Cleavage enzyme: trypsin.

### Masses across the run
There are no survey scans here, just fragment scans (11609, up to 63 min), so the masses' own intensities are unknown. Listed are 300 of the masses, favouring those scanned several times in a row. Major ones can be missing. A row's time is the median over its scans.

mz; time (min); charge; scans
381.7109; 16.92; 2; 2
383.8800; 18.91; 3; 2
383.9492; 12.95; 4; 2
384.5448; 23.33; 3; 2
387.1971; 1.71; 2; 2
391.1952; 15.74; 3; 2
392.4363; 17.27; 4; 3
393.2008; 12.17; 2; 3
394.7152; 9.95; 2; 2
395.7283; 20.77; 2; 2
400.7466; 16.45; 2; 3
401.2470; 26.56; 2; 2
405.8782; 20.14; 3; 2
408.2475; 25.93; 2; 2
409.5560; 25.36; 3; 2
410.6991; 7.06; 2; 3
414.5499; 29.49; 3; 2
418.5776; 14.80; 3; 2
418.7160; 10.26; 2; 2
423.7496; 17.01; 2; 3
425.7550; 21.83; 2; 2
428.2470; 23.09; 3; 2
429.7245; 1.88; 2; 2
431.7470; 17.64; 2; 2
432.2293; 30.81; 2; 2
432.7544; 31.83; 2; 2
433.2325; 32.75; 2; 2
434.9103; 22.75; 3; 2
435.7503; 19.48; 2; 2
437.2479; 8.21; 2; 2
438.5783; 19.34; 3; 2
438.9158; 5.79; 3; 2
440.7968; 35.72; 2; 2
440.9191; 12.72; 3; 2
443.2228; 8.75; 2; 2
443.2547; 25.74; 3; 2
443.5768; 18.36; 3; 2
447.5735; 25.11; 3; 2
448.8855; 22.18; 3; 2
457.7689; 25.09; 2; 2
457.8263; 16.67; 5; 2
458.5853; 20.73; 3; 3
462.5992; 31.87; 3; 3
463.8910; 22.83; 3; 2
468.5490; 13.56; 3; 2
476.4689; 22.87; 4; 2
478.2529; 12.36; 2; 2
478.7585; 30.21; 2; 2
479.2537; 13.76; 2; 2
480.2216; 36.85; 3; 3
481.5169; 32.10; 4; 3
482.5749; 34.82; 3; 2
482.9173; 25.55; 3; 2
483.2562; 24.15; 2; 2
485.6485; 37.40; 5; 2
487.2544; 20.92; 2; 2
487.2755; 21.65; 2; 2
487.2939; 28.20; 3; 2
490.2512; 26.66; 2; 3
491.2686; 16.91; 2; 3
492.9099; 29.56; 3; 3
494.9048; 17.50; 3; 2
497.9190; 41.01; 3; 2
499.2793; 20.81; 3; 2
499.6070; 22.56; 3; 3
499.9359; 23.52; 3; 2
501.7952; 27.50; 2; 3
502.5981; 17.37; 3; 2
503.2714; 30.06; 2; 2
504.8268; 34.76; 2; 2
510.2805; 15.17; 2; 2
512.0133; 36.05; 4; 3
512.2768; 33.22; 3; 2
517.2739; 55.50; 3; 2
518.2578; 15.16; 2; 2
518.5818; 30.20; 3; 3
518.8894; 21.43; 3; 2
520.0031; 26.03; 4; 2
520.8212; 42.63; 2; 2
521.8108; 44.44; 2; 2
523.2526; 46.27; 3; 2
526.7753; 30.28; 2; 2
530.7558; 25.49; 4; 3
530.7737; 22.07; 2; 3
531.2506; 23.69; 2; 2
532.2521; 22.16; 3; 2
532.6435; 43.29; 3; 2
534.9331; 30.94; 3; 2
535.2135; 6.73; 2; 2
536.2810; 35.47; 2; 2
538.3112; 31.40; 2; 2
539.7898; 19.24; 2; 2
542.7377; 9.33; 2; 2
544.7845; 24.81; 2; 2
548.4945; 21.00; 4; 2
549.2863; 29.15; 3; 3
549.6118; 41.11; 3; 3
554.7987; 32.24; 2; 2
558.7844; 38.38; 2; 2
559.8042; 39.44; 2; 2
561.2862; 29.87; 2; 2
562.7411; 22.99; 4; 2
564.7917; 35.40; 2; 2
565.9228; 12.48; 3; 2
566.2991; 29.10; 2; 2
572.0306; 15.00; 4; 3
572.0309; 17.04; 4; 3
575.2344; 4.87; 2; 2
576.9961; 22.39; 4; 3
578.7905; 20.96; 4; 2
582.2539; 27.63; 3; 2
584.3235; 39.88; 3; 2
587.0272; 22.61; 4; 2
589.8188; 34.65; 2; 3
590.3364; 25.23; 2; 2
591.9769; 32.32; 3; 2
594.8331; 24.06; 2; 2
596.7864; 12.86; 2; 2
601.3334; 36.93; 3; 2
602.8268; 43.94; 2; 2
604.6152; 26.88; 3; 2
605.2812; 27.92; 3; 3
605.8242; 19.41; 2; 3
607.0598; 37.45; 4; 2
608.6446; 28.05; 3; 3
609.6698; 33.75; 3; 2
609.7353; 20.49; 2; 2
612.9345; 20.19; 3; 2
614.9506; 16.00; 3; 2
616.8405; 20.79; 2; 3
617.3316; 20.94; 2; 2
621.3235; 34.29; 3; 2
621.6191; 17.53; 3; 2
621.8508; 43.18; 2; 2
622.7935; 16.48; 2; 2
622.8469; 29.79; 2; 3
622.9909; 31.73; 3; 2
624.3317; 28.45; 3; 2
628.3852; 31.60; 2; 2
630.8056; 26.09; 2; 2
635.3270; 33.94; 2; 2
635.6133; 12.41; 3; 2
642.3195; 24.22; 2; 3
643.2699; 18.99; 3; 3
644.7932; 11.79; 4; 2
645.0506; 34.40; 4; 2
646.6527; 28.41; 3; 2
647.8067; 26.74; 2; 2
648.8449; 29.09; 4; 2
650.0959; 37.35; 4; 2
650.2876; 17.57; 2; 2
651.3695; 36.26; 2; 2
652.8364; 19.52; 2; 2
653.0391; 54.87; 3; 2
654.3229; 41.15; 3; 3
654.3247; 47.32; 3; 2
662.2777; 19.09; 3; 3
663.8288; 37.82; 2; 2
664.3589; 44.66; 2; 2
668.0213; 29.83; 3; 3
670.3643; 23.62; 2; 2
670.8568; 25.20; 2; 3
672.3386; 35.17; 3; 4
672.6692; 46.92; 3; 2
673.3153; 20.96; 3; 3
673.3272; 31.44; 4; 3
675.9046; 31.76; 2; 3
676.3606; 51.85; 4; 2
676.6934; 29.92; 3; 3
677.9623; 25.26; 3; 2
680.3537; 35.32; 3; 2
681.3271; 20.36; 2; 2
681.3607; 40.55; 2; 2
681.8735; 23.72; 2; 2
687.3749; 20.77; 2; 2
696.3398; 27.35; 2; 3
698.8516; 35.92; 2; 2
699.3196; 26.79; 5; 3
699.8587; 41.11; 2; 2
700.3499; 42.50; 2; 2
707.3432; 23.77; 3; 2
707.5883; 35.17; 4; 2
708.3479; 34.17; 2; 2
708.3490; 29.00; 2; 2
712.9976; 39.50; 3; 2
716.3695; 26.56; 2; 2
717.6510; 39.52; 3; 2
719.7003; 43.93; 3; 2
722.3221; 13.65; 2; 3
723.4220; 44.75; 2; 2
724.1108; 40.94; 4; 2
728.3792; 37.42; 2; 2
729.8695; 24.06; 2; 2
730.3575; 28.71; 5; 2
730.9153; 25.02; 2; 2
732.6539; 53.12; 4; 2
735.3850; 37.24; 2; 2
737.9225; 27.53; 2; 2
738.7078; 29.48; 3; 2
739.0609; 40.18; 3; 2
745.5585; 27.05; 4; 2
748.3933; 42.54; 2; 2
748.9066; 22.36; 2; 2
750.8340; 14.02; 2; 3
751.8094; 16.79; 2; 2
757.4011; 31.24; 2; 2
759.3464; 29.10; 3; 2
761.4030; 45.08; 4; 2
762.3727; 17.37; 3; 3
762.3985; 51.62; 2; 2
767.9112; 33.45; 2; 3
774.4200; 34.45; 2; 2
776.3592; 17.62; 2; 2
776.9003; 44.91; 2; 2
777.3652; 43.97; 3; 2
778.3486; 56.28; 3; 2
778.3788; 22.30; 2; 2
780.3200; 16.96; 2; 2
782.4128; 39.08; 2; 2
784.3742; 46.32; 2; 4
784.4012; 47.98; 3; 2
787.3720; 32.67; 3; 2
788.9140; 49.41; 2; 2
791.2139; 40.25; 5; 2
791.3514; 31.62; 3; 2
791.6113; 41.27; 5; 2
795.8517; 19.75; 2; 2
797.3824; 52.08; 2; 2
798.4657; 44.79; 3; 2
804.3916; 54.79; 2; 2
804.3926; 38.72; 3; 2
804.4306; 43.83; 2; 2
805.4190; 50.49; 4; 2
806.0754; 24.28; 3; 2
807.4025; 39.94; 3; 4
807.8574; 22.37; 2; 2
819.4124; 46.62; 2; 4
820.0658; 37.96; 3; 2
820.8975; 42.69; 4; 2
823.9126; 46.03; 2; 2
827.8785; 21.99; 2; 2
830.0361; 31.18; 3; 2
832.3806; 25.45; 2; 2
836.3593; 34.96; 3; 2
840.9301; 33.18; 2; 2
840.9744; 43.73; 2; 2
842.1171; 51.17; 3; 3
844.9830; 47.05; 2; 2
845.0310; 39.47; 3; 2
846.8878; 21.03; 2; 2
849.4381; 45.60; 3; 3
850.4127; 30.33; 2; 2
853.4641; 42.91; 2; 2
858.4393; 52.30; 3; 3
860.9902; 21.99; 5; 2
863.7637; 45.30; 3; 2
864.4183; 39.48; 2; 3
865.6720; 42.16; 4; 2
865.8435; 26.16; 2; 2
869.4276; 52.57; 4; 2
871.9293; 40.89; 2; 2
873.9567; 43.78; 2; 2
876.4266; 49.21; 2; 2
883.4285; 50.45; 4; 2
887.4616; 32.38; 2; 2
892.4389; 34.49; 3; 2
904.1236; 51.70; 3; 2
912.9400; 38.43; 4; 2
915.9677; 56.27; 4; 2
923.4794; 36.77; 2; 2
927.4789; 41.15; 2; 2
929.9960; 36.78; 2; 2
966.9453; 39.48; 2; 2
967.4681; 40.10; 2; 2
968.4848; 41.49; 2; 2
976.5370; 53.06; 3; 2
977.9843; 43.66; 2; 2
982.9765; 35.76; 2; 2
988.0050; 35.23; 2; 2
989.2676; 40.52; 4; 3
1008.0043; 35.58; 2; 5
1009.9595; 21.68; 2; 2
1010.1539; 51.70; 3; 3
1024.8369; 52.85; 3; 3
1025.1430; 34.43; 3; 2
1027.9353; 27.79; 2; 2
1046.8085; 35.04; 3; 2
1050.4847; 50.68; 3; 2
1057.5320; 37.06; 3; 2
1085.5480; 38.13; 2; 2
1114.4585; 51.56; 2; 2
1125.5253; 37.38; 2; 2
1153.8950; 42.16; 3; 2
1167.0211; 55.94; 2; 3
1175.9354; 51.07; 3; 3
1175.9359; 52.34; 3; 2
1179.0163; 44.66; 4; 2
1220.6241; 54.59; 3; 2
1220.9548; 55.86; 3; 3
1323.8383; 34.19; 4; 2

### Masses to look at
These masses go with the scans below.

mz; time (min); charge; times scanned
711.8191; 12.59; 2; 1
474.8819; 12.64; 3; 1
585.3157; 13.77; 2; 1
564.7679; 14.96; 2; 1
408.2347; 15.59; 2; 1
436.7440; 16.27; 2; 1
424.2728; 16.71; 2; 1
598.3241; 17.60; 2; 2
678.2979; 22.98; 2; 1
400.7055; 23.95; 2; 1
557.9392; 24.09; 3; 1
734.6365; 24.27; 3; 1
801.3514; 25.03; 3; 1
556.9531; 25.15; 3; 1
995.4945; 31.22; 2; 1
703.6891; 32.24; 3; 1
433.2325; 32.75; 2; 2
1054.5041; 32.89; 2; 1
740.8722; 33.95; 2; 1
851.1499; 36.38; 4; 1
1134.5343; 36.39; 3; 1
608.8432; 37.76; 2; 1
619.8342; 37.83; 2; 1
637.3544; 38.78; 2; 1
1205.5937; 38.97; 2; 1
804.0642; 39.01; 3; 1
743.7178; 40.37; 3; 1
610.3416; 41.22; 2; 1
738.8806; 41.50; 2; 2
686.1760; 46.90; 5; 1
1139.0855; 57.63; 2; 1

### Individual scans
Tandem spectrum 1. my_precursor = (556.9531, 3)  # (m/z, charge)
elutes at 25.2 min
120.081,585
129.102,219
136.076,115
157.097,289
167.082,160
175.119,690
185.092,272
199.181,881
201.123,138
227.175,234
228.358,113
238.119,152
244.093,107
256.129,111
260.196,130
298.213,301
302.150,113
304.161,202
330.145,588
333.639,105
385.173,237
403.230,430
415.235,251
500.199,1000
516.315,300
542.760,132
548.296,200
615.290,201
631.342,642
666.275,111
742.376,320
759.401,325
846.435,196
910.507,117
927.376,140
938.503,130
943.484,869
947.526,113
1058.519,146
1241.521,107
Match: IIPSAEDPSQDIVER, probability 99%
Matched peaks:
y(1) 175.119
y(2) 304.161
y(3) 403.230
y(4) 516.315
y(5) 631.342
y(6) 759.401
y(7) 846.435
y(8) 943.484
y(9) 1058.519
b(2) 227.175
y(6)-NH3 742.376
a(2) 199.181
internal-PS-CO 157.097
internal-PS-H2O 167.082
internal-PS 185.092
internal-PSA-H2O 238.119
internal-QD 244.093
internal-PSA 256.129
internal-PSAE 385.173
internal-PSAED 500.199

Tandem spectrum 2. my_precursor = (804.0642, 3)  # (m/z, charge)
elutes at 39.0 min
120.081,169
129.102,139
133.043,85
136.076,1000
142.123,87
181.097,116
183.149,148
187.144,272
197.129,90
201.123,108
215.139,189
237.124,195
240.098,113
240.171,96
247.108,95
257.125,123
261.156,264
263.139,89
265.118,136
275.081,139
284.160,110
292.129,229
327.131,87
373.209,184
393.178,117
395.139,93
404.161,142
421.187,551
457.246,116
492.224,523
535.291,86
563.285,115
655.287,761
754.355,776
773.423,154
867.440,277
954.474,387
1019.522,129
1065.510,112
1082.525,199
Match: ITSGFGPIYTYQQSIVYAC[Carbamidomethyl]NK, probability 99%
Matched peaks:
y(2) 261.156
y(3) 421.187
y(4) 492.224
y(5) 655.287
y(6) 754.355
y(7) 867.440
y(8) 954.474
y(9) 1082.525
b(2) 215.139
b(6) 563.285
b(8) 773.423
y(1)-H2O 129.102
y(3)-NH3 404.161
y(9)-NH3 1065.510
b(2)-H2O 197.129
b(3)-H2O 284.160
b(10)-H2O 1019.522
a(2) 187.144
a(6) 535.291
internal-SI 201.123
internal-YT-CO 237.124
internal-YT-H2O 247.108
internal-QQ 257.125
internal-VY 263.139
internal-YT 265.118
internal-C[Carbamidomethyl]N 275.081
internal-YQ 292.129
internal-TYQ 393.178
internal-YAC[Carbamidomethyl] 395.139
Imm-F 120.081
Imm-C(cam) 133.043
Imm-Y 136.076

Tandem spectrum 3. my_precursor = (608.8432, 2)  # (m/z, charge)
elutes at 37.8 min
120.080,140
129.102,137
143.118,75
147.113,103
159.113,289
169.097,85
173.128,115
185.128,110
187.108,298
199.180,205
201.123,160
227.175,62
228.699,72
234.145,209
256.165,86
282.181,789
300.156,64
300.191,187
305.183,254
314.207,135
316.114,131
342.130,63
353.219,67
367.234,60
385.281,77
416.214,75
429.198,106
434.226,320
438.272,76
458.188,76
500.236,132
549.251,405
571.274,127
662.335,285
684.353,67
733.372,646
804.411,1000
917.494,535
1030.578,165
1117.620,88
Match: VSILAAIDEASK, probability 99%
Matched peaks:
y(1) 147.113
y(2) 234.145
y(3) 305.183
y(4) 434.226
y(5) 549.251
y(6) 662.335
y(7) 733.372
y(8) 804.411
y(9) 917.494
y(10) 1030.578
y(11) 1117.620
b(2) 187.108
b(3) 300.191
y(1)-H2O 129.102
y(4)-H2O 416.214
b(2)-H2O 169.097
b(3)-H2O 282.181
a(2) 159.113
internal-SI-CO 173.128
internal-LA 185.128
internal-IL-CO 199.180
internal-SI 201.123
internal-IL 227.175
internal-LAA 256.165
internal-AID 300.156
internal-SIL 314.207
internal-DEA 316.114
internal-AIDE 429.198

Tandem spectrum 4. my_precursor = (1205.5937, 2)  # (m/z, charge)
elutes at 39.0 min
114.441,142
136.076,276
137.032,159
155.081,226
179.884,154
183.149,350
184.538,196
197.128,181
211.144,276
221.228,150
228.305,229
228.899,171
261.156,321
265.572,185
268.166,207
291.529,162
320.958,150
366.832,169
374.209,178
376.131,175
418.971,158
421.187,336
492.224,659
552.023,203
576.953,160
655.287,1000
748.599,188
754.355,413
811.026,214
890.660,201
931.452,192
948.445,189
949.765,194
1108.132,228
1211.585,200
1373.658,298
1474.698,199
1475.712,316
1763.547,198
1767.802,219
The same neutral mass as scan 2, in a different charge state and at about the same time. Shared peaks include that scan's y(2), y(3), y(4), y(5) and y(6).
Match: ITSGFGPIYTYQQSIVYAC[Carbamidomethyl]NK, probability 90%
Matched peaks:
y(2) 261.156
y(3) 421.187
y(4) 492.224
y(5) 655.287
y(6) 754.355
y(11) 1373.658
y(12) 1474.698
b(2)-H2O 197.128
internal-GPI 268.166
internal-PIY 374.209
Imm-Y 136.076
y(12) isotope 1475.712

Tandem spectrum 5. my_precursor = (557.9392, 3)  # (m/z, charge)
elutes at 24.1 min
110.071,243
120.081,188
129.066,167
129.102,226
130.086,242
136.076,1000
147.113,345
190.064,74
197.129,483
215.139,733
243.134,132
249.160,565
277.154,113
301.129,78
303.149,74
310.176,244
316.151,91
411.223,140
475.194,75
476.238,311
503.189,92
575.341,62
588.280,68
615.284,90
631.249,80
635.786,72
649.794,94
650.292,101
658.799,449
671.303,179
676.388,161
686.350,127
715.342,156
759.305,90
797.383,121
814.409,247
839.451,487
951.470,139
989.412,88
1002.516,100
Match: EIISDYHQQFTYK, probability 99%
Matched peaks:
y(1) 147.113
y(2) 310.176
y(3) 411.223
y(5) 686.350
y(6) 814.409
y(7) 951.470
y(7)^2+ 476.238
y(9)^2+ 615.284
y(10)^2+ 658.799
y(11)^2+ 715.342
b(2) 243.134
y(1)-H2O 129.102
y(1)-NH3 130.086
y(6)-NH3 797.383
y(10)-H2O^2+ 649.794
y(10)-NH3^2+ 650.292
a(2) 215.139
internal-YH 301.129
internal-ISD 316.151
internal-SDYH 503.189
Imm-H 110.071
Imm-F 120.081
Imm-Y 136.076

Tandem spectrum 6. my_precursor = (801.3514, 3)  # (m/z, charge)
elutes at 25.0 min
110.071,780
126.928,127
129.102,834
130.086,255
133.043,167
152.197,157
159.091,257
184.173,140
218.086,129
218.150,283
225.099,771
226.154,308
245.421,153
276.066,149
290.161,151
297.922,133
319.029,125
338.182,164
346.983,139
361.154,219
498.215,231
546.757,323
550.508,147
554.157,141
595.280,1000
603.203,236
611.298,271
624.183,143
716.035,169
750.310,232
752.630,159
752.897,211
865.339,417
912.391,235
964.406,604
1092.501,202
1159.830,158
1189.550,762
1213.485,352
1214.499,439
Match: HSIC[Carbamidomethyl]IN[Deamidated]GEWDPKVDC[Carbamidomethyl]NEEAK, probability 90%
Matched peaks:
y(2) 218.150
y(6) 750.310
y(7) 865.339
y(8) 964.406
y(9) 1092.501
y(9)^2+ 546.757
y(10) 1189.550
y(10)^2+ 595.280
b(2) 225.099
b(3) 338.182
b(4) 498.215
b(5) 611.298
b(8) 912.391
b(10) 1213.485
y(1)-H2O 129.102
y(1)-NH3 130.086
internal-PK 226.154
internal-DC[Carbamidomethyl] 276.066
internal-SIC[Carbamidomethyl] 361.154
Imm-H 110.071
Imm-C(cam) 133.043
Imm-W 159.091

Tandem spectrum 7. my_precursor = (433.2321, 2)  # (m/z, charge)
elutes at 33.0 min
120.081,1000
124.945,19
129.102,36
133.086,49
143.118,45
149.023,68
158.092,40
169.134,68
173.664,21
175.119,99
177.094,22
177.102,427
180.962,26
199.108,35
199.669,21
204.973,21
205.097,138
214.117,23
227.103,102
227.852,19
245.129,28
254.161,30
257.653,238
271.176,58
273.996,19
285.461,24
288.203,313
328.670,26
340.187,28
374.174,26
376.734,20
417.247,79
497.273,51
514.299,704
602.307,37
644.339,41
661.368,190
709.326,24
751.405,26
Match: GFFPEIR, probability 99%
Matched peaks:
y(1) 175.119
y(2) 288.203
y(3) 417.247
y(4) 514.299
y(4)^2+ 257.653
y(5) 661.368
b(2) 205.097
y(1)-NH3 158.092
y(2)-NH3 271.176
y(4)-NH3 497.273
y(5)-NH3 644.339
a(2) 177.102
internal-PE-CO 199.108
internal-PE 227.103
internal-FP 245.129
internal-PEI 340.187
internal-FPE 374.174
Imm-F 120.081

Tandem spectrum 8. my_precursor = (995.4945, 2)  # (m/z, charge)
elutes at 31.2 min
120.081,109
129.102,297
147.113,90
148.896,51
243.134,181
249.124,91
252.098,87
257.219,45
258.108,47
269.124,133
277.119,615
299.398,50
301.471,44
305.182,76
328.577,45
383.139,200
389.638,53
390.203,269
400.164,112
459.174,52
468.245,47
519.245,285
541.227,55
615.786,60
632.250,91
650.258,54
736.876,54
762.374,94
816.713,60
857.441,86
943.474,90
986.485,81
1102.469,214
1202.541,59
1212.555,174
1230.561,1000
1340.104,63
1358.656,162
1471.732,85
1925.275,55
Match: FELELKPTGEVEQYSAK + a sodium ion in place of a proton (+21.982 Da) (site open), probability 90%
Matched peaks:
y(1) 147.113
y(3) 305.182
y(4) 468.245
y(11) 1230.561
y(11)^2+ 615.786
y(12) 1358.656
y(13) 1471.732
y(15)^2+ 857.441
b(2) 277.119
b(3) 390.203
b(4) 519.245
y(1)-H2O 129.102
y(11)-H2O 1212.555
a(2) 249.124
parent-H2O^2+ 986.485
internal-EL 243.134
internal-EQ 258.108
Imm-F 120.081

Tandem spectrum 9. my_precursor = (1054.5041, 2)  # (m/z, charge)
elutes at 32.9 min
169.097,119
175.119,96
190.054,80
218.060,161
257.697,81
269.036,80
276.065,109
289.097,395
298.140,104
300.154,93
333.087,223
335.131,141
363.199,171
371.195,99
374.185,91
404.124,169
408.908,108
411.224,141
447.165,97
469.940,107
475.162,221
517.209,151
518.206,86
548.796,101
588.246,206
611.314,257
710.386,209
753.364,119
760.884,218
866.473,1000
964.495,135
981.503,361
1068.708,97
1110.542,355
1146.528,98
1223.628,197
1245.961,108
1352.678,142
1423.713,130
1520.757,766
Match: IADC[Carbamidomethyl]GAPAELEN[Deamidated]GVVTFSTR, probability 99%
Matched peaks:
y(1) 175.119
y(3) 363.199
y(5) 611.314
y(6) 710.386
y(8) 866.473
y(9) 981.503
y(10) 1110.542
y(11) 1223.628
y(12) 1352.678
y(13) 1423.713
y(14) 1520.757
y(14)^2+ 760.884
b(3) 300.154
b(5) 517.209
b(6) 588.246
internal-AP 169.097
internal-C[Carbamidomethyl]G 218.060
internal-DC[Carbamidomethyl] 276.065
internal-C[Carbamidomethyl]GA 289.097
internal-PAE 298.140
internal-DC[Carbamidomethyl]G 333.087
internal-N[Deamidated]GVV 371.195
internal-ADC[Carbamidomethyl]G 404.124
internal-PAEL 411.224

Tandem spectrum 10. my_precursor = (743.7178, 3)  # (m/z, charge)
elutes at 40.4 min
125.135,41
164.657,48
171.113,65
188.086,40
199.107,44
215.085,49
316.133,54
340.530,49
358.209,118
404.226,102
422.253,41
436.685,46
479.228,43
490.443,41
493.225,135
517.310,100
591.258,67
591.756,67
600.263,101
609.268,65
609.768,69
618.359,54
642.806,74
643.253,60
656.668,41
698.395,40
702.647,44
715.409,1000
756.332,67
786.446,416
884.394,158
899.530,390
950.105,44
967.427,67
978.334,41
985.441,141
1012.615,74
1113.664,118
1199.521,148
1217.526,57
Match: LPQGC[Carbamidomethyl]AEQTMTLLAPTLAASR, probability 98%
Matched peaks:
y(4) 404.226
y(5) 517.310
y(6) 618.359
y(7) 715.409
y(7)^2+ 358.209
y(8) 786.446
y(9) 899.530
y(10) 1012.615
y(11) 1113.664
b(7) 756.332
b(8) 884.394
b(9) 985.441
b(11) 1217.526
b(9)-H2O 967.427
b(11)-H2O 1199.521
internal-PT-CO 171.113
internal-PT 199.107
internal-PQGC[Carbamidomethyl]AE 643.253

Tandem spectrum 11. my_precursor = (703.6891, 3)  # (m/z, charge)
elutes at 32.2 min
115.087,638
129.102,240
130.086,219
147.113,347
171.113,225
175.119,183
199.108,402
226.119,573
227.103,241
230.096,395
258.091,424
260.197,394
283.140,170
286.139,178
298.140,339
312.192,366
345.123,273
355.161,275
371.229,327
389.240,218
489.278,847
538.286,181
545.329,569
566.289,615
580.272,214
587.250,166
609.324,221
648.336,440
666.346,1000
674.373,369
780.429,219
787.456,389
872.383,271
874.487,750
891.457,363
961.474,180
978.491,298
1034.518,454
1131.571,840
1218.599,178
Match: TPLPEAGPQSPC[Carbamidomethyl]SLEGVEIK, probability 99%
Matched peaks:
y(1) 147.113
y(2) 260.197
y(3) 389.240
y(5) 545.329
y(6) 674.373
y(7) 787.456
y(8) 874.487
y(9) 1034.518
y(10) 1131.571
y(10)^2+ 566.289
y(11) 1218.599
b(2) 199.108
b(3) 312.192
b(5) 538.286
b(6) 609.324
b(7) 666.346
b(9) 891.457
b(10) 978.491
y(1)-H2O 129.102
y(1)-NH3 130.086
y(3)-H2O 371.229
b(7)-H2O 648.336
a(2) 171.113
internal-PQ 226.119
internal-PE 227.103
internal-PC[Carbamidomethyl]-CO 230.096
internal-PC[Carbamidomethyl] 258.091
internal-GPQ 283.140
internal-EGV 286.139
internal-PEA 298.140
internal-SPC[Carbamidomethyl] 345.123
internal-PEAG 355.161
internal-PEAGPQ 580.272
internal-PC[Carbamidomethyl]SLE 587.250

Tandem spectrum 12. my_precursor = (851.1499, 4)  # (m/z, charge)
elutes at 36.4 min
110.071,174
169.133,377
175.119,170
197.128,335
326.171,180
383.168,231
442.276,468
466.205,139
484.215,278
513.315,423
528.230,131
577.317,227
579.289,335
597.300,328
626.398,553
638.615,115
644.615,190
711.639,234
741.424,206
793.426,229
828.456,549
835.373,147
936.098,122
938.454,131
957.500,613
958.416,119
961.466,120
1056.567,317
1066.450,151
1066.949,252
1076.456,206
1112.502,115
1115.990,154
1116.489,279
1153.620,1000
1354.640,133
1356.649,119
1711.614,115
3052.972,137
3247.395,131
Match: SGTHTLPVEQGDMQGHFSMSVPVESDIAPVAR with a sodium ion in place of a proton (+21.982 Da); the site is not settled, probability 40% or none of these, probability 60%
Matched peaks:
y(1) 175.119
y(4) 442.276
y(5) 513.315
y(6) 626.398
y(7) 741.424
y(8) 828.456
y(9) 957.500
y(10) 1056.567
y(11) 1153.620
y(11)^2+ 577.317
b(4) 383.168
b(5) 484.215
b(6) 597.300
b(8) 793.426
b(18)^3+ 644.615
b(5)-H2O 466.205
b(6)-H2O 579.289
b(20)-H2O^2+ 1066.450
b(20)-NH3^2+ 1066.949
b(21)-H2O^2+ 1115.990
b(21)-NH3^2+ 1116.489
internal-PV-CO 169.133
internal-PV 197.128
internal-PVE 326.171
internal-PVESD 528.230
Imm-H 110.071

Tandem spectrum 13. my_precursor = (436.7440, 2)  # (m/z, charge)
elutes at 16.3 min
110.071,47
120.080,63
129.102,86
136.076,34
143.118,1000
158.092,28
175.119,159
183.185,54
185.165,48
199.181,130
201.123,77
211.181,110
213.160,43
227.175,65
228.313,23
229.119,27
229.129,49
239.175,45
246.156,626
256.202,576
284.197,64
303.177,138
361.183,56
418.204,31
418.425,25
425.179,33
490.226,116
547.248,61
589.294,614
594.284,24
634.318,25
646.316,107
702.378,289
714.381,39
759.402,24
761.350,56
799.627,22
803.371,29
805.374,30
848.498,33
Match: [Carbamidomethyl]-LLVEDAR, probability 75% or none of these, probability 25%
Matched peaks:
y(1) 175.119
y(2) 246.156
y(3) 361.183
y(4) 490.226
y(5) 589.294
y(6) 702.378
b(2) 284.197
y(1)-NH3 158.092
y(2)-NH3 229.129
a(1) 143.118
a(2) 256.202
internal-LV-CO 185.165
internal-VE-CO 201.123
internal-LV 213.160
internal-VE 229.119

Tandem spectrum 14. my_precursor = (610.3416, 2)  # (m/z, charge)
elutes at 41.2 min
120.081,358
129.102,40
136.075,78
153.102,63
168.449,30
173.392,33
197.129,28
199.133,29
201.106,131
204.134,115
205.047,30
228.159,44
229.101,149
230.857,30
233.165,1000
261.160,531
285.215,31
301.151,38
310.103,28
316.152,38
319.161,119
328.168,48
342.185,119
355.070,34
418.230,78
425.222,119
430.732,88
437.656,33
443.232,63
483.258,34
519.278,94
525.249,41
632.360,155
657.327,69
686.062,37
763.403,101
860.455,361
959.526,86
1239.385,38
Match: FIVPMLTVDGK, probability 99%
Matched peaks:
y(2) 204.134
y(3) 319.161
y(4) 418.230
y(5) 519.278
y(6) 632.360
y(7) 763.403
y(8) 860.455
y(8)^2+ 430.732
y(9) 959.526
b(2) 261.160
y(1)-H2O 129.102
y(3)-H2O 301.151
a(2) 233.165
internal-VP 197.129
internal-PM-CO 201.106
internal-PM 229.101
internal-TVD 316.152
internal-VPM 328.168
internal-PML 342.185
internal-PMLT 443.232
internal-PMLTVD 657.327
Imm-F 120.081

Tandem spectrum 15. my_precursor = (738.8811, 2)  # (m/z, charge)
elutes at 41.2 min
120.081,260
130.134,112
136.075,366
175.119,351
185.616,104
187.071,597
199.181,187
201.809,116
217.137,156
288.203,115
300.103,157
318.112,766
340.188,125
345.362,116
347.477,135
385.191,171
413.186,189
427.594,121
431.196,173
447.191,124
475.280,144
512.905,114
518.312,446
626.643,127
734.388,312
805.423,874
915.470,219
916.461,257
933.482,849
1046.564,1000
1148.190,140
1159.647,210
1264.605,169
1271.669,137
Match: EGMLLQATDVMLR, probability 99%
Matched peaks:
y(1) 175.119
y(2) 288.203
y(4) 518.312
y(6) 734.388
y(7) 805.423
y(8) 933.482
y(9) 1046.564
y(10) 1159.647
b(2) 187.071
b(3) 318.112
b(4) 431.196
y(8)-H2O 915.470
y(8)-NH3 916.461
b(3)-H2O 300.103
b(4)-H2O 413.186
internal-TDVM 447.191

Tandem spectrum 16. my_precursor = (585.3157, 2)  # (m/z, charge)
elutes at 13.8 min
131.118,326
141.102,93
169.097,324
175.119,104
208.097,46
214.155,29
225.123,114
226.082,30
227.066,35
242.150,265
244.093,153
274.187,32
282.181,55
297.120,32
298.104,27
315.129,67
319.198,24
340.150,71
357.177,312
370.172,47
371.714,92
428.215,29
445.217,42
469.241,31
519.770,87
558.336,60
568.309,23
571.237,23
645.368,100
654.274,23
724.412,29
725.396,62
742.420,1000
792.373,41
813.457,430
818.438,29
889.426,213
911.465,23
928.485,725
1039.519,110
Match: LQDAPSGQVVR, probability 99%
Matched peaks:
y(1) 175.119
y(2) 274.187
y(5) 558.336
y(6) 645.368
y(7) 742.420
y(7)^2+ 371.714
y(8) 813.457
y(9) 928.485
b(2) 242.150
b(3) 357.177
b(4) 428.215
y(7)-H2O 724.412
y(7)-NH3 725.396
y(9)-NH3 911.465
y(10)-NH3 1039.519
y(10)-H2O^2+ 519.770
b(2)-NH3 225.123
b(3)-NH3 340.150
a(2) 214.155
internal-AP-CO 141.102
internal-AP 169.097
internal-QD 244.093
internal-QDA 315.129
internal-PSGQ 370.172
internal-PSGQV 469.241
internal-PSGQVV 568.309

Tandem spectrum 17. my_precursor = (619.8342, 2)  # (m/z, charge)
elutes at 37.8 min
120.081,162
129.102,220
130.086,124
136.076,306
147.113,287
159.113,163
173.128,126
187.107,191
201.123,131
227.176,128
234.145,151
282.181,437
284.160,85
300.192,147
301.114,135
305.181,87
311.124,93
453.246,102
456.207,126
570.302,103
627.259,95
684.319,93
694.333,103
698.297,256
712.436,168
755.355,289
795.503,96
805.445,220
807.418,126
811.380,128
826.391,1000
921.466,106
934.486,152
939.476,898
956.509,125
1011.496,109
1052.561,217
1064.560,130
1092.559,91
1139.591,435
Compared with scan 3, this peptide measures about 21.98 Da heavier. The peaks in common include that scan's b(2), b(3), y(1), y(2) and y(3). Moved by the same mass: that scan's y(4) to 456.207, y(6) to 684.319, y(7) to 755.355, y(8) to 826.391, y(9) to 939.476.
Match: VSILAAIDEASK with a sodium ion in place of a proton (+21.982 Da); the site is not settled, probability 90%
Matched peaks:
y(1) 147.113
y(2) 234.145
y(3) 305.181
y(4) 456.207
y(6) 684.319
y(7) 755.355
y(8) 826.391
y(9) 939.476
y(10) 1052.561
y(11) 1139.591
y(11)^2+ 570.302
b(2) 187.107
b(3) 300.192
b(9) 934.486
b(11) 1092.559
y(1)-H2O 129.102
y(1)-NH3 130.086
y(9)-H2O 921.466
b(3)-H2O 282.181
a(2) 159.113
a(11) 1064.560
internal-SI-CO 173.128
internal-SI 201.123
internal-IL 227.176

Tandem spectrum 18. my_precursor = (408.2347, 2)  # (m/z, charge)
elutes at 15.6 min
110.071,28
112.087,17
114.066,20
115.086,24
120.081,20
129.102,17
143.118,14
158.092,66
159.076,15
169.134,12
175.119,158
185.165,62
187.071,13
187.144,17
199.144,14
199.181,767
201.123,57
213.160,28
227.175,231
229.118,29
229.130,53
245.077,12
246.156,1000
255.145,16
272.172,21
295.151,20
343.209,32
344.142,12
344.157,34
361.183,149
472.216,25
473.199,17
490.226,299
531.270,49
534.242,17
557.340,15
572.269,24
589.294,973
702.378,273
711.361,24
Match: LLVEDAR, probability 99%
Matched peaks:
y(1) 175.119
y(2) 246.156
y(3) 361.183
y(4) 490.226
y(5) 589.294
y(5)^2+ 295.151
y(6) 702.378
b(2) 227.175
y(1)-NH3 158.092
y(2)-NH3 229.130
y(3)-NH3 344.157
y(4)-H2O 472.216
y(4)-NH3 473.199
y(5)-NH3 572.269
a(2) 199.181
internal-DA-CO 159.076
internal-LV-CO 185.165
internal-DA 187.071
internal-VE-CO 201.123
internal-LV 213.160
internal-VE 229.118
internal-ED 245.077
Imm-R-NH3 112.087

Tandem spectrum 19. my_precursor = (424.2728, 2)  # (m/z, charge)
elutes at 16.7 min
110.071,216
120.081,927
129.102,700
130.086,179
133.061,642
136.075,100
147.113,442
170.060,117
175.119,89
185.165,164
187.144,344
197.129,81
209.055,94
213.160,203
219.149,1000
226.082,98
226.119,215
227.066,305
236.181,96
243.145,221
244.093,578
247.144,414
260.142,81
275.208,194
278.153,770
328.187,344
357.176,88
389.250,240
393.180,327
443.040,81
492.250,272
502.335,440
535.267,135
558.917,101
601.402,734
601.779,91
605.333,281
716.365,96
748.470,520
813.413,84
Match: VFVLNKK, probability 99%
Matched peaks:
y(1) 147.113
y(2) 275.208
y(3) 389.250
y(4) 502.335
y(5) 601.402
y(6) 748.470
b(2) 247.144
y(1)-H2O 129.102
y(1)-NH3 130.086
a(2) 219.149
internal-VL-CO 185.165
internal-VL 213.160
internal-NK 243.145
Imm-F 120.081

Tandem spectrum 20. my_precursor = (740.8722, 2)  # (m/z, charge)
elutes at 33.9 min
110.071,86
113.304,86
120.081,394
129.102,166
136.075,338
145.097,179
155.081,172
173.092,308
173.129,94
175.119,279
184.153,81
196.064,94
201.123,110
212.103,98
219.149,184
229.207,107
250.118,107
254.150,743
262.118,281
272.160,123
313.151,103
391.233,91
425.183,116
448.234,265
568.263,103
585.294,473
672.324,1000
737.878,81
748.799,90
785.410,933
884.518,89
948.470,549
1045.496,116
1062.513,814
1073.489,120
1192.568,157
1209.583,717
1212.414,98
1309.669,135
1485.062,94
Match: ATVFNYLSHC[Carbamidomethyl]IR, probability 99%
Matched peaks:
y(1) 175.119
y(3) 448.234
y(4) 585.294
y(5) 672.324
y(6) 785.410
y(7) 948.470
y(8) 1062.513
y(9) 1209.583
b(2) 173.092
b(3) 272.160
y(4)-NH3 568.263
y(8)-NH3 1045.496
b(2)-H2O 155.081
b(3)-H2O 254.150
a(2) 145.097
internal-TV-CO 173.129
internal-TV 201.123
internal-FN 262.118
internal-FNY 425.183
Imm-H 110.071
Imm-F 120.081
Imm-Y 136.075

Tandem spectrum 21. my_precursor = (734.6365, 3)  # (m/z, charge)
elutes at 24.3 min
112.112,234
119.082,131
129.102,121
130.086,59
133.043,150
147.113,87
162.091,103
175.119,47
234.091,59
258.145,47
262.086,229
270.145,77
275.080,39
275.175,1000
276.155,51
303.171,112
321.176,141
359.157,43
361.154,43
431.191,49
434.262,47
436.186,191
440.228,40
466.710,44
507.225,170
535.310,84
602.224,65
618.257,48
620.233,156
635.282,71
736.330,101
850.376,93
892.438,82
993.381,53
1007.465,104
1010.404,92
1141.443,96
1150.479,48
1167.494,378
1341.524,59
Match: TC[Carbamidomethyl]VGSDLQAEMC[Carbamidomethyl]NTQAC[Carbamidomethyl]EK, probability 99%
Matched peaks:
y(1) 147.113
y(2) 276.155
y(3) 436.186
y(4) 507.225
y(5) 635.282
y(6) 736.330
y(7) 850.376
y(8) 1010.404
y(9) 1141.443
y(11) 1341.524
b(2) 262.086
b(3) 361.154
b(6) 620.233
y(1)-H2O 129.102
y(1)-NH3 130.086
y(2)-H2O 258.145
y(5)-NH3 618.257
y(8)-NH3 993.381
b(6)-H2O 602.224
a(2) 234.091
internal-VGSD 359.157
Imm-C(cam) 133.043

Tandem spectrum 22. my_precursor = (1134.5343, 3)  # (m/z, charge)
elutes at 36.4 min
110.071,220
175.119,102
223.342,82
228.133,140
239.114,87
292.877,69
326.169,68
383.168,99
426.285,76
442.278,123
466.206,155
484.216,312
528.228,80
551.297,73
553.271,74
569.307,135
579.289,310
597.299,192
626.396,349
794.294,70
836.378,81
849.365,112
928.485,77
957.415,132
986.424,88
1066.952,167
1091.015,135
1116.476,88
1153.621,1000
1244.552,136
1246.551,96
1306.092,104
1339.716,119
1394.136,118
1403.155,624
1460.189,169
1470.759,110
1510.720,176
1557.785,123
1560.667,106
Match: SGTHTLPVEQGDMQGHFSMSVPVESDIAPVAR with a sodium ion in place of a proton (+21.982 Da) (unlocalised), probability 40% or none of these, probability 60%
Matched peaks:
y(1) 175.119
y(4) 442.278
y(6) 626.396
y(11) 1153.621
y(13) 1339.716
y(14) 1470.759
y(15) 1557.785
y(26)^2+ 1403.155
b(4) 383.168
b(5) 484.216
b(6) 597.299
b(12) 1244.552
b(15) 1560.667
b(16)^2+ 849.365
y(26)-H2O^2+ 1394.136
b(5)-H2O 466.206
b(6)-H2O 579.289
b(18)-H2O^2+ 957.415
b(20)-NH3^2+ 1066.952
b(21)-NH3^2+ 1116.476
a(6) 569.307
internal-TH 239.114
internal-PVE 326.169
internal-PVESD 528.228
Imm-H 110.071

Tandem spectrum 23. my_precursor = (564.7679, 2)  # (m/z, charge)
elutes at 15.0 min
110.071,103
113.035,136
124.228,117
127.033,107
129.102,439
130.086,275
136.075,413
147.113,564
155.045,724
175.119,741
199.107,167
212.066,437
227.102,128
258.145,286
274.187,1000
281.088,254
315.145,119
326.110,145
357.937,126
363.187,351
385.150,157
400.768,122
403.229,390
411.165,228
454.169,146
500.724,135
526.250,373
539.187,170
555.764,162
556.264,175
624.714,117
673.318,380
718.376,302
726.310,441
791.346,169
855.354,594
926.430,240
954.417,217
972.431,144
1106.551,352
Match: KMELSDEVR and a sodium ion in place of a proton (+21.982 Da), position not fixed by the fragments, probability 90%
Matched peaks:
y(1) 175.119
y(2) 274.187
y(3) 403.229
y(6) 718.376
y(8)^2+ 500.724
b(3) 411.165
b(6) 726.310
b(7) 855.354
b(8) 954.417
a(8) 926.430
parent-H2O^2+ 555.764
parent-H2O^2+ isotope 556.264

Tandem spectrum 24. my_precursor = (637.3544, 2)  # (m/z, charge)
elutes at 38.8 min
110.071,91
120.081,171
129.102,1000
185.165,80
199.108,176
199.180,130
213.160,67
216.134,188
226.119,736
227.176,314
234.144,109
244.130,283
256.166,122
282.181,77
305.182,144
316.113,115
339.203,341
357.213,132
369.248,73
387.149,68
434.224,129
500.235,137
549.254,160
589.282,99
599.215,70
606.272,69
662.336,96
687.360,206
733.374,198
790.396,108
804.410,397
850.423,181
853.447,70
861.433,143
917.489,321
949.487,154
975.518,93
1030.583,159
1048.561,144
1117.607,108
Match: unknown

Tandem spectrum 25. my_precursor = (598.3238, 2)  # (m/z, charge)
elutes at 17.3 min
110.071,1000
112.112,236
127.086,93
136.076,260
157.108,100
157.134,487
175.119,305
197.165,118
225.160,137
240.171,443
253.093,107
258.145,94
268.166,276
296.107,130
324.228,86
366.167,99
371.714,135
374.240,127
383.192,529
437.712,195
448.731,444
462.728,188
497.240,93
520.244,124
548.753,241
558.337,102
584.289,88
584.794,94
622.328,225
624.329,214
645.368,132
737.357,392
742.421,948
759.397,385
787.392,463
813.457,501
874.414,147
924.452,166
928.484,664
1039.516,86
Against scan 16, the neutral mass is about 26.02 Da heavier. The peaks in common include that scan's y(1), y(5), y(6), y(7), y(7)^2+, y(8) and y(9). Shifted by that mass: that scan's b(2) to 268.166, b(3) to 383.192.
Match: [Delta:H(2)C(2)]-LQDAPSGQVVR, probability 85% or none of these, probability 15%
Matched peaks:
y(1) 175.119
y(5) 558.337
y(6) 645.368
y(7) 742.421
y(7)^2+ 371.714
y(8) 813.457
y(9) 928.484
b(2) 268.166
b(3) 383.192
y(1)-H2O 157.108
y(10)-NH3 1039.516
b(3)-NH3 366.167
a(1) 112.112
a(2) 240.171

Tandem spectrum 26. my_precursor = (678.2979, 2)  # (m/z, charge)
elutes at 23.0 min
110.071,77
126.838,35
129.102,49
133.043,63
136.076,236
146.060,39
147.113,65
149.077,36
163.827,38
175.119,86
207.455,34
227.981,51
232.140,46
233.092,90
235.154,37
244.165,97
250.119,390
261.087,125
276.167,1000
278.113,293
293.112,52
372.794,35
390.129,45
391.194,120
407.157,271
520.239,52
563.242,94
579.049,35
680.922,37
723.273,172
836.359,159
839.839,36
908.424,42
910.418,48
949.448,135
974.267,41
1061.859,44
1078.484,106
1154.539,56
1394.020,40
Match: NYELLC[Carbamidomethyl]GDN[Deamidated]TR, probability 99%
Matched peaks:
y(1) 175.119
y(2) 276.167
y(3) 391.194
y(5) 563.242
y(6) 723.273
y(7) 836.359
y(8) 949.448
y(9) 1078.484
b(2) 278.113
b(3) 407.157
b(4) 520.239
b(2)-NH3 261.087
b(3)-NH3 390.129
a(2) 250.119
internal-YE 293.112
Imm-C(cam) 133.043
Imm-Y 136.076

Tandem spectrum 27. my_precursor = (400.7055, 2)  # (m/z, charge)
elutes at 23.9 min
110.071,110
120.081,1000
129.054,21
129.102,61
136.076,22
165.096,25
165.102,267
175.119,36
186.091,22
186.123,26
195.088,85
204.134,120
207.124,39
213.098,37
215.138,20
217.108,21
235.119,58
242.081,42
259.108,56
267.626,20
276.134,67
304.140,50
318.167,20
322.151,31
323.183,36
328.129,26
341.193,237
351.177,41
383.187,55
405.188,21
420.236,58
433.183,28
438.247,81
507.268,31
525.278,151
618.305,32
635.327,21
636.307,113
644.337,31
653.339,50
Match: FQSPHGK, probability 99%
Matched peaks:
y(2) 204.134
y(3) 341.193
y(4) 438.247
y(5) 525.278
y(6) 653.339
b(2) 276.134
y(1)-H2O 129.102
y(2)-H2O 186.123
y(3)-H2O 323.183
y(4)-H2O 420.236
y(5)-H2O 507.268
y(6)-H2O 635.327
y(6)-NH3 636.307
y(6)-H2O^2+ 318.167
b(2)-NH3 259.108
internal-HG 195.088
internal-PH-CO 207.124
internal-PH 235.119
internal-SPH-H2O 304.140
internal-SPH 322.151
Imm-H 110.071
Imm-F 120.081

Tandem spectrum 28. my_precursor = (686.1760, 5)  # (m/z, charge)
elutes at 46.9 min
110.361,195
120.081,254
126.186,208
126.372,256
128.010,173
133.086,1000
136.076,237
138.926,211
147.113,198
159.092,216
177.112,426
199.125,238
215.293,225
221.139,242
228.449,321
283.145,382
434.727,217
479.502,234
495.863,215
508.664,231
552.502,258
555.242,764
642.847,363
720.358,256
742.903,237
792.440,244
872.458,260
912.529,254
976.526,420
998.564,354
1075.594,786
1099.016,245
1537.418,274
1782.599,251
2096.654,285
Match: YFLGRPIEVPLNDDLVVLSTGQSSGLATVHVK with an M+2 precursor, probability 50% or YFLGRPIEVPLN[Deamidated]DDLVVLSTGQSSGLATVHVK with an M+1 precursor, probability 5% or none of these, probability 45%
Matched peaks (best match):
y(1) 147.113
y(10) 998.564
y(13)^2+ 642.847
y(15)^2+ 742.903
y(16)^2+ 792.440
b(8) 976.526
b(9) 1075.594
a(2) 283.145
internal-PLNDD 555.242
Imm-F 120.081
Imm-Y 136.076

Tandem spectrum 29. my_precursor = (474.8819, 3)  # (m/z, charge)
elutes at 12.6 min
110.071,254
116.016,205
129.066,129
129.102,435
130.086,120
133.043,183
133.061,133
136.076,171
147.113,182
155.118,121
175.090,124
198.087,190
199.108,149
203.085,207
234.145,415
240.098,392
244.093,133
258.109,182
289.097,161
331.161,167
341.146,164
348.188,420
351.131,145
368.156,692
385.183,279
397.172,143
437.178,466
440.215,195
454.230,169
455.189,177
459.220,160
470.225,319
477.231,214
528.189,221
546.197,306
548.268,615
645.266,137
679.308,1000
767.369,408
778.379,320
Match: EQQC[Carbamidomethyl]VVMAENSK, probability 99%
Matched peaks:
y(1) 147.113
y(2) 234.145
y(3) 348.188
y(4) 477.231
y(5) 548.268
y(6) 679.308
y(7) 778.379
b(2) 258.109
b(4) 546.197
b(5) 645.266
y(1)-H2O 129.102
y(1)-NH3 130.086
y(3)-NH3 331.161
y(4)-H2O 459.220
b(2)-H2O 240.098
b(3)-H2O 368.156
b(4)-H2O 528.189
internal-MA-CO 175.090
internal-MA 203.085
internal-EN 244.093
internal-QC[Carbamidomethyl] 289.097
Imm-C(cam) 133.043

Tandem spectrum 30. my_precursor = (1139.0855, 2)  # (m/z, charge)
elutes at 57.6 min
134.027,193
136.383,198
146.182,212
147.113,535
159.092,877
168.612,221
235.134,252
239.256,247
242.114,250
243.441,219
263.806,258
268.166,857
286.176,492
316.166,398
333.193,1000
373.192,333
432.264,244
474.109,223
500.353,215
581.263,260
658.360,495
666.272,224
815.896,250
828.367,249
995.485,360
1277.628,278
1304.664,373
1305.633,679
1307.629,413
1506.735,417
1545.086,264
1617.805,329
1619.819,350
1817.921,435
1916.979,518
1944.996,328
Match: ATLVC[Carbamidomethyl]LISDFYPGSVTVVWK + a sodium ion in place of a proton (+21.982 Da) (site open), probability 40% or none of these, probability 60%
Matched peaks:
y(1) 147.113
y(2) 333.193
y(3) 432.264
y(13) 1506.735
y(14) 1619.819
b(3) 286.176
b(6) 658.360
b(9) 995.485
b(11) 1305.633
b(18) 1944.996
y(2)-NH3 316.166
b(3)-H2O 268.166
a(11) 1277.628
a(18) 1916.979
internal-PGS 242.114
internal-LVC[Carbamidomethyl] 373.192
Imm-W 159.092

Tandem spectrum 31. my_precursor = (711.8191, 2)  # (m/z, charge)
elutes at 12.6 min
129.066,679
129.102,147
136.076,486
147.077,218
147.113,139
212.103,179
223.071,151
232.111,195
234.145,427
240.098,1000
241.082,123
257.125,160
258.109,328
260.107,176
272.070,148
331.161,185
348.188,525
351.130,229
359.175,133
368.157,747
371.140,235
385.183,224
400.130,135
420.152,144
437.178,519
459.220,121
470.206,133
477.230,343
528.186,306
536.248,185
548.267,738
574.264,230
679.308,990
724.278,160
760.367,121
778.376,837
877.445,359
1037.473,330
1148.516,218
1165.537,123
The same neutral mass as scan 29, in a different charge state and at about the same time. Shared peaks include that scan's b(2), y(1), y(2), y(3), y(4), y(5), y(6) and y(7).
Match: EQQC[Carbamidomethyl]VVMAENSK, probability 99%
Matched peaks:
y(1) 147.113
y(2) 234.145
y(3) 348.188
y(4) 477.230
y(5) 548.267
y(6) 679.308
y(7) 778.376
y(8) 877.445
y(9) 1037.473
y(10) 1165.537
b(2) 258.109
y(1)-H2O 129.102
y(3)-NH3 331.161
y(4)-H2O 459.220
y(7)-H2O 760.367
y(10)-NH3 1148.516
y(10)-H2O^2+ 574.264
b(2)-H2O 240.098
b(2)-NH3 241.082
b(3)-H2O 368.157
b(4)-H2O 528.186
internal-C[Carbamidomethyl]V-CO 232.111
internal-QQ 257.125
internal-C[Carbamidomethyl]V 260.107
internal-C[Carbamidomethyl]VV 359.175

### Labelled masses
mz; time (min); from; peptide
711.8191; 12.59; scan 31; EQQC[Carbamidomethyl]VVMAENSK
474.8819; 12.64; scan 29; EQQC[Carbamidomethyl]VVMAENSK
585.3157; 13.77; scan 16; LQDAPSGQVVR
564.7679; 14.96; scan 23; KMELSDEVR with a sodium ion in place of a proton (+21.982 Da) (unlocalised)
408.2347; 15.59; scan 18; LLVEDAR
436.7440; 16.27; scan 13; [Carbamidomethyl]-LLVEDAR (uncertain)
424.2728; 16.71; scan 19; VFVLNKK
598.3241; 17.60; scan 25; [Delta:H(2)C(2)]-LQDAPSGQVVR
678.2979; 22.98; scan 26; NYELLC[Carbamidomethyl]GDN[Deamidated]TR
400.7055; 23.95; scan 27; FQSPHGK
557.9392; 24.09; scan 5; EIISDYHQQFTYK
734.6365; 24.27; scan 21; TC[Carbamidomethyl]VGSDLQAEMC[Carbamidomethyl]NTQAC[Carbamidomethyl]EK
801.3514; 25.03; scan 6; HSIC[Carbamidomethyl]IN[Deamidated]GEWDPKVDC[Carbamidomethyl]NEEAK
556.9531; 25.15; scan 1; IIPSAEDPSQDIVER
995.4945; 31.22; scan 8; FELELKPTGEVEQYSAK with a sodium ion in place of a proton (+21.982 Da) (unlocalised)
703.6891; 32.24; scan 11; TPLPEAGPQSPC[Carbamidomethyl]SLEGVEIK
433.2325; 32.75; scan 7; GFFPEIR
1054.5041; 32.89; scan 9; IADC[Carbamidomethyl]GAPAELEN[Deamidated]GVVTFSTR
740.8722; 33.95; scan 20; ATVFNYLSHC[Carbamidomethyl]IR
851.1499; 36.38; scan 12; SGTHTLPVEQGDMQGHFSMSVPVESDIAPVAR and a sodium ion in place of a proton (+21.982 Da), position not fixed by the fragments (only a guess)
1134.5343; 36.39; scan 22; SGTHTLPVEQGDMQGHFSMSVPVESDIAPVAR + a sodium ion in place of a proton (+21.982 Da) (site open) (only a guess)
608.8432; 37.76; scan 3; VSILAAIDEASK
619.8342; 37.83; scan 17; VSILAAIDEASK, carrying a sodium ion in place of a proton (+21.982 Da) at an undetermined site
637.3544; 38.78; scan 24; no label
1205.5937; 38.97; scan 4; ITSGFGPIYTYQQSIVYAC[Carbamidomethyl]NK
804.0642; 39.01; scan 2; ITSGFGPIYTYQQSIVYAC[Carbamidomethyl]NK
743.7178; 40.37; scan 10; LPQGC[Carbamidomethyl]AEQTMTLLAPTLAASR
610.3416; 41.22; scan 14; FIVPMLTVDGK
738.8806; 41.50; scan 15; EGMLLQATDVMLR
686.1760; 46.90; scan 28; YFLGRPIEVPLNDDLVVLSTGQSSGLATVHVK with an M+2 precursor (uncertain)
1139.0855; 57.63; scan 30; ATLVC[Carbamidomethyl]LISDFYPGSVTVVWK + a sodium ion in place of a proton (+21.982 Da) (site open) (only a guess)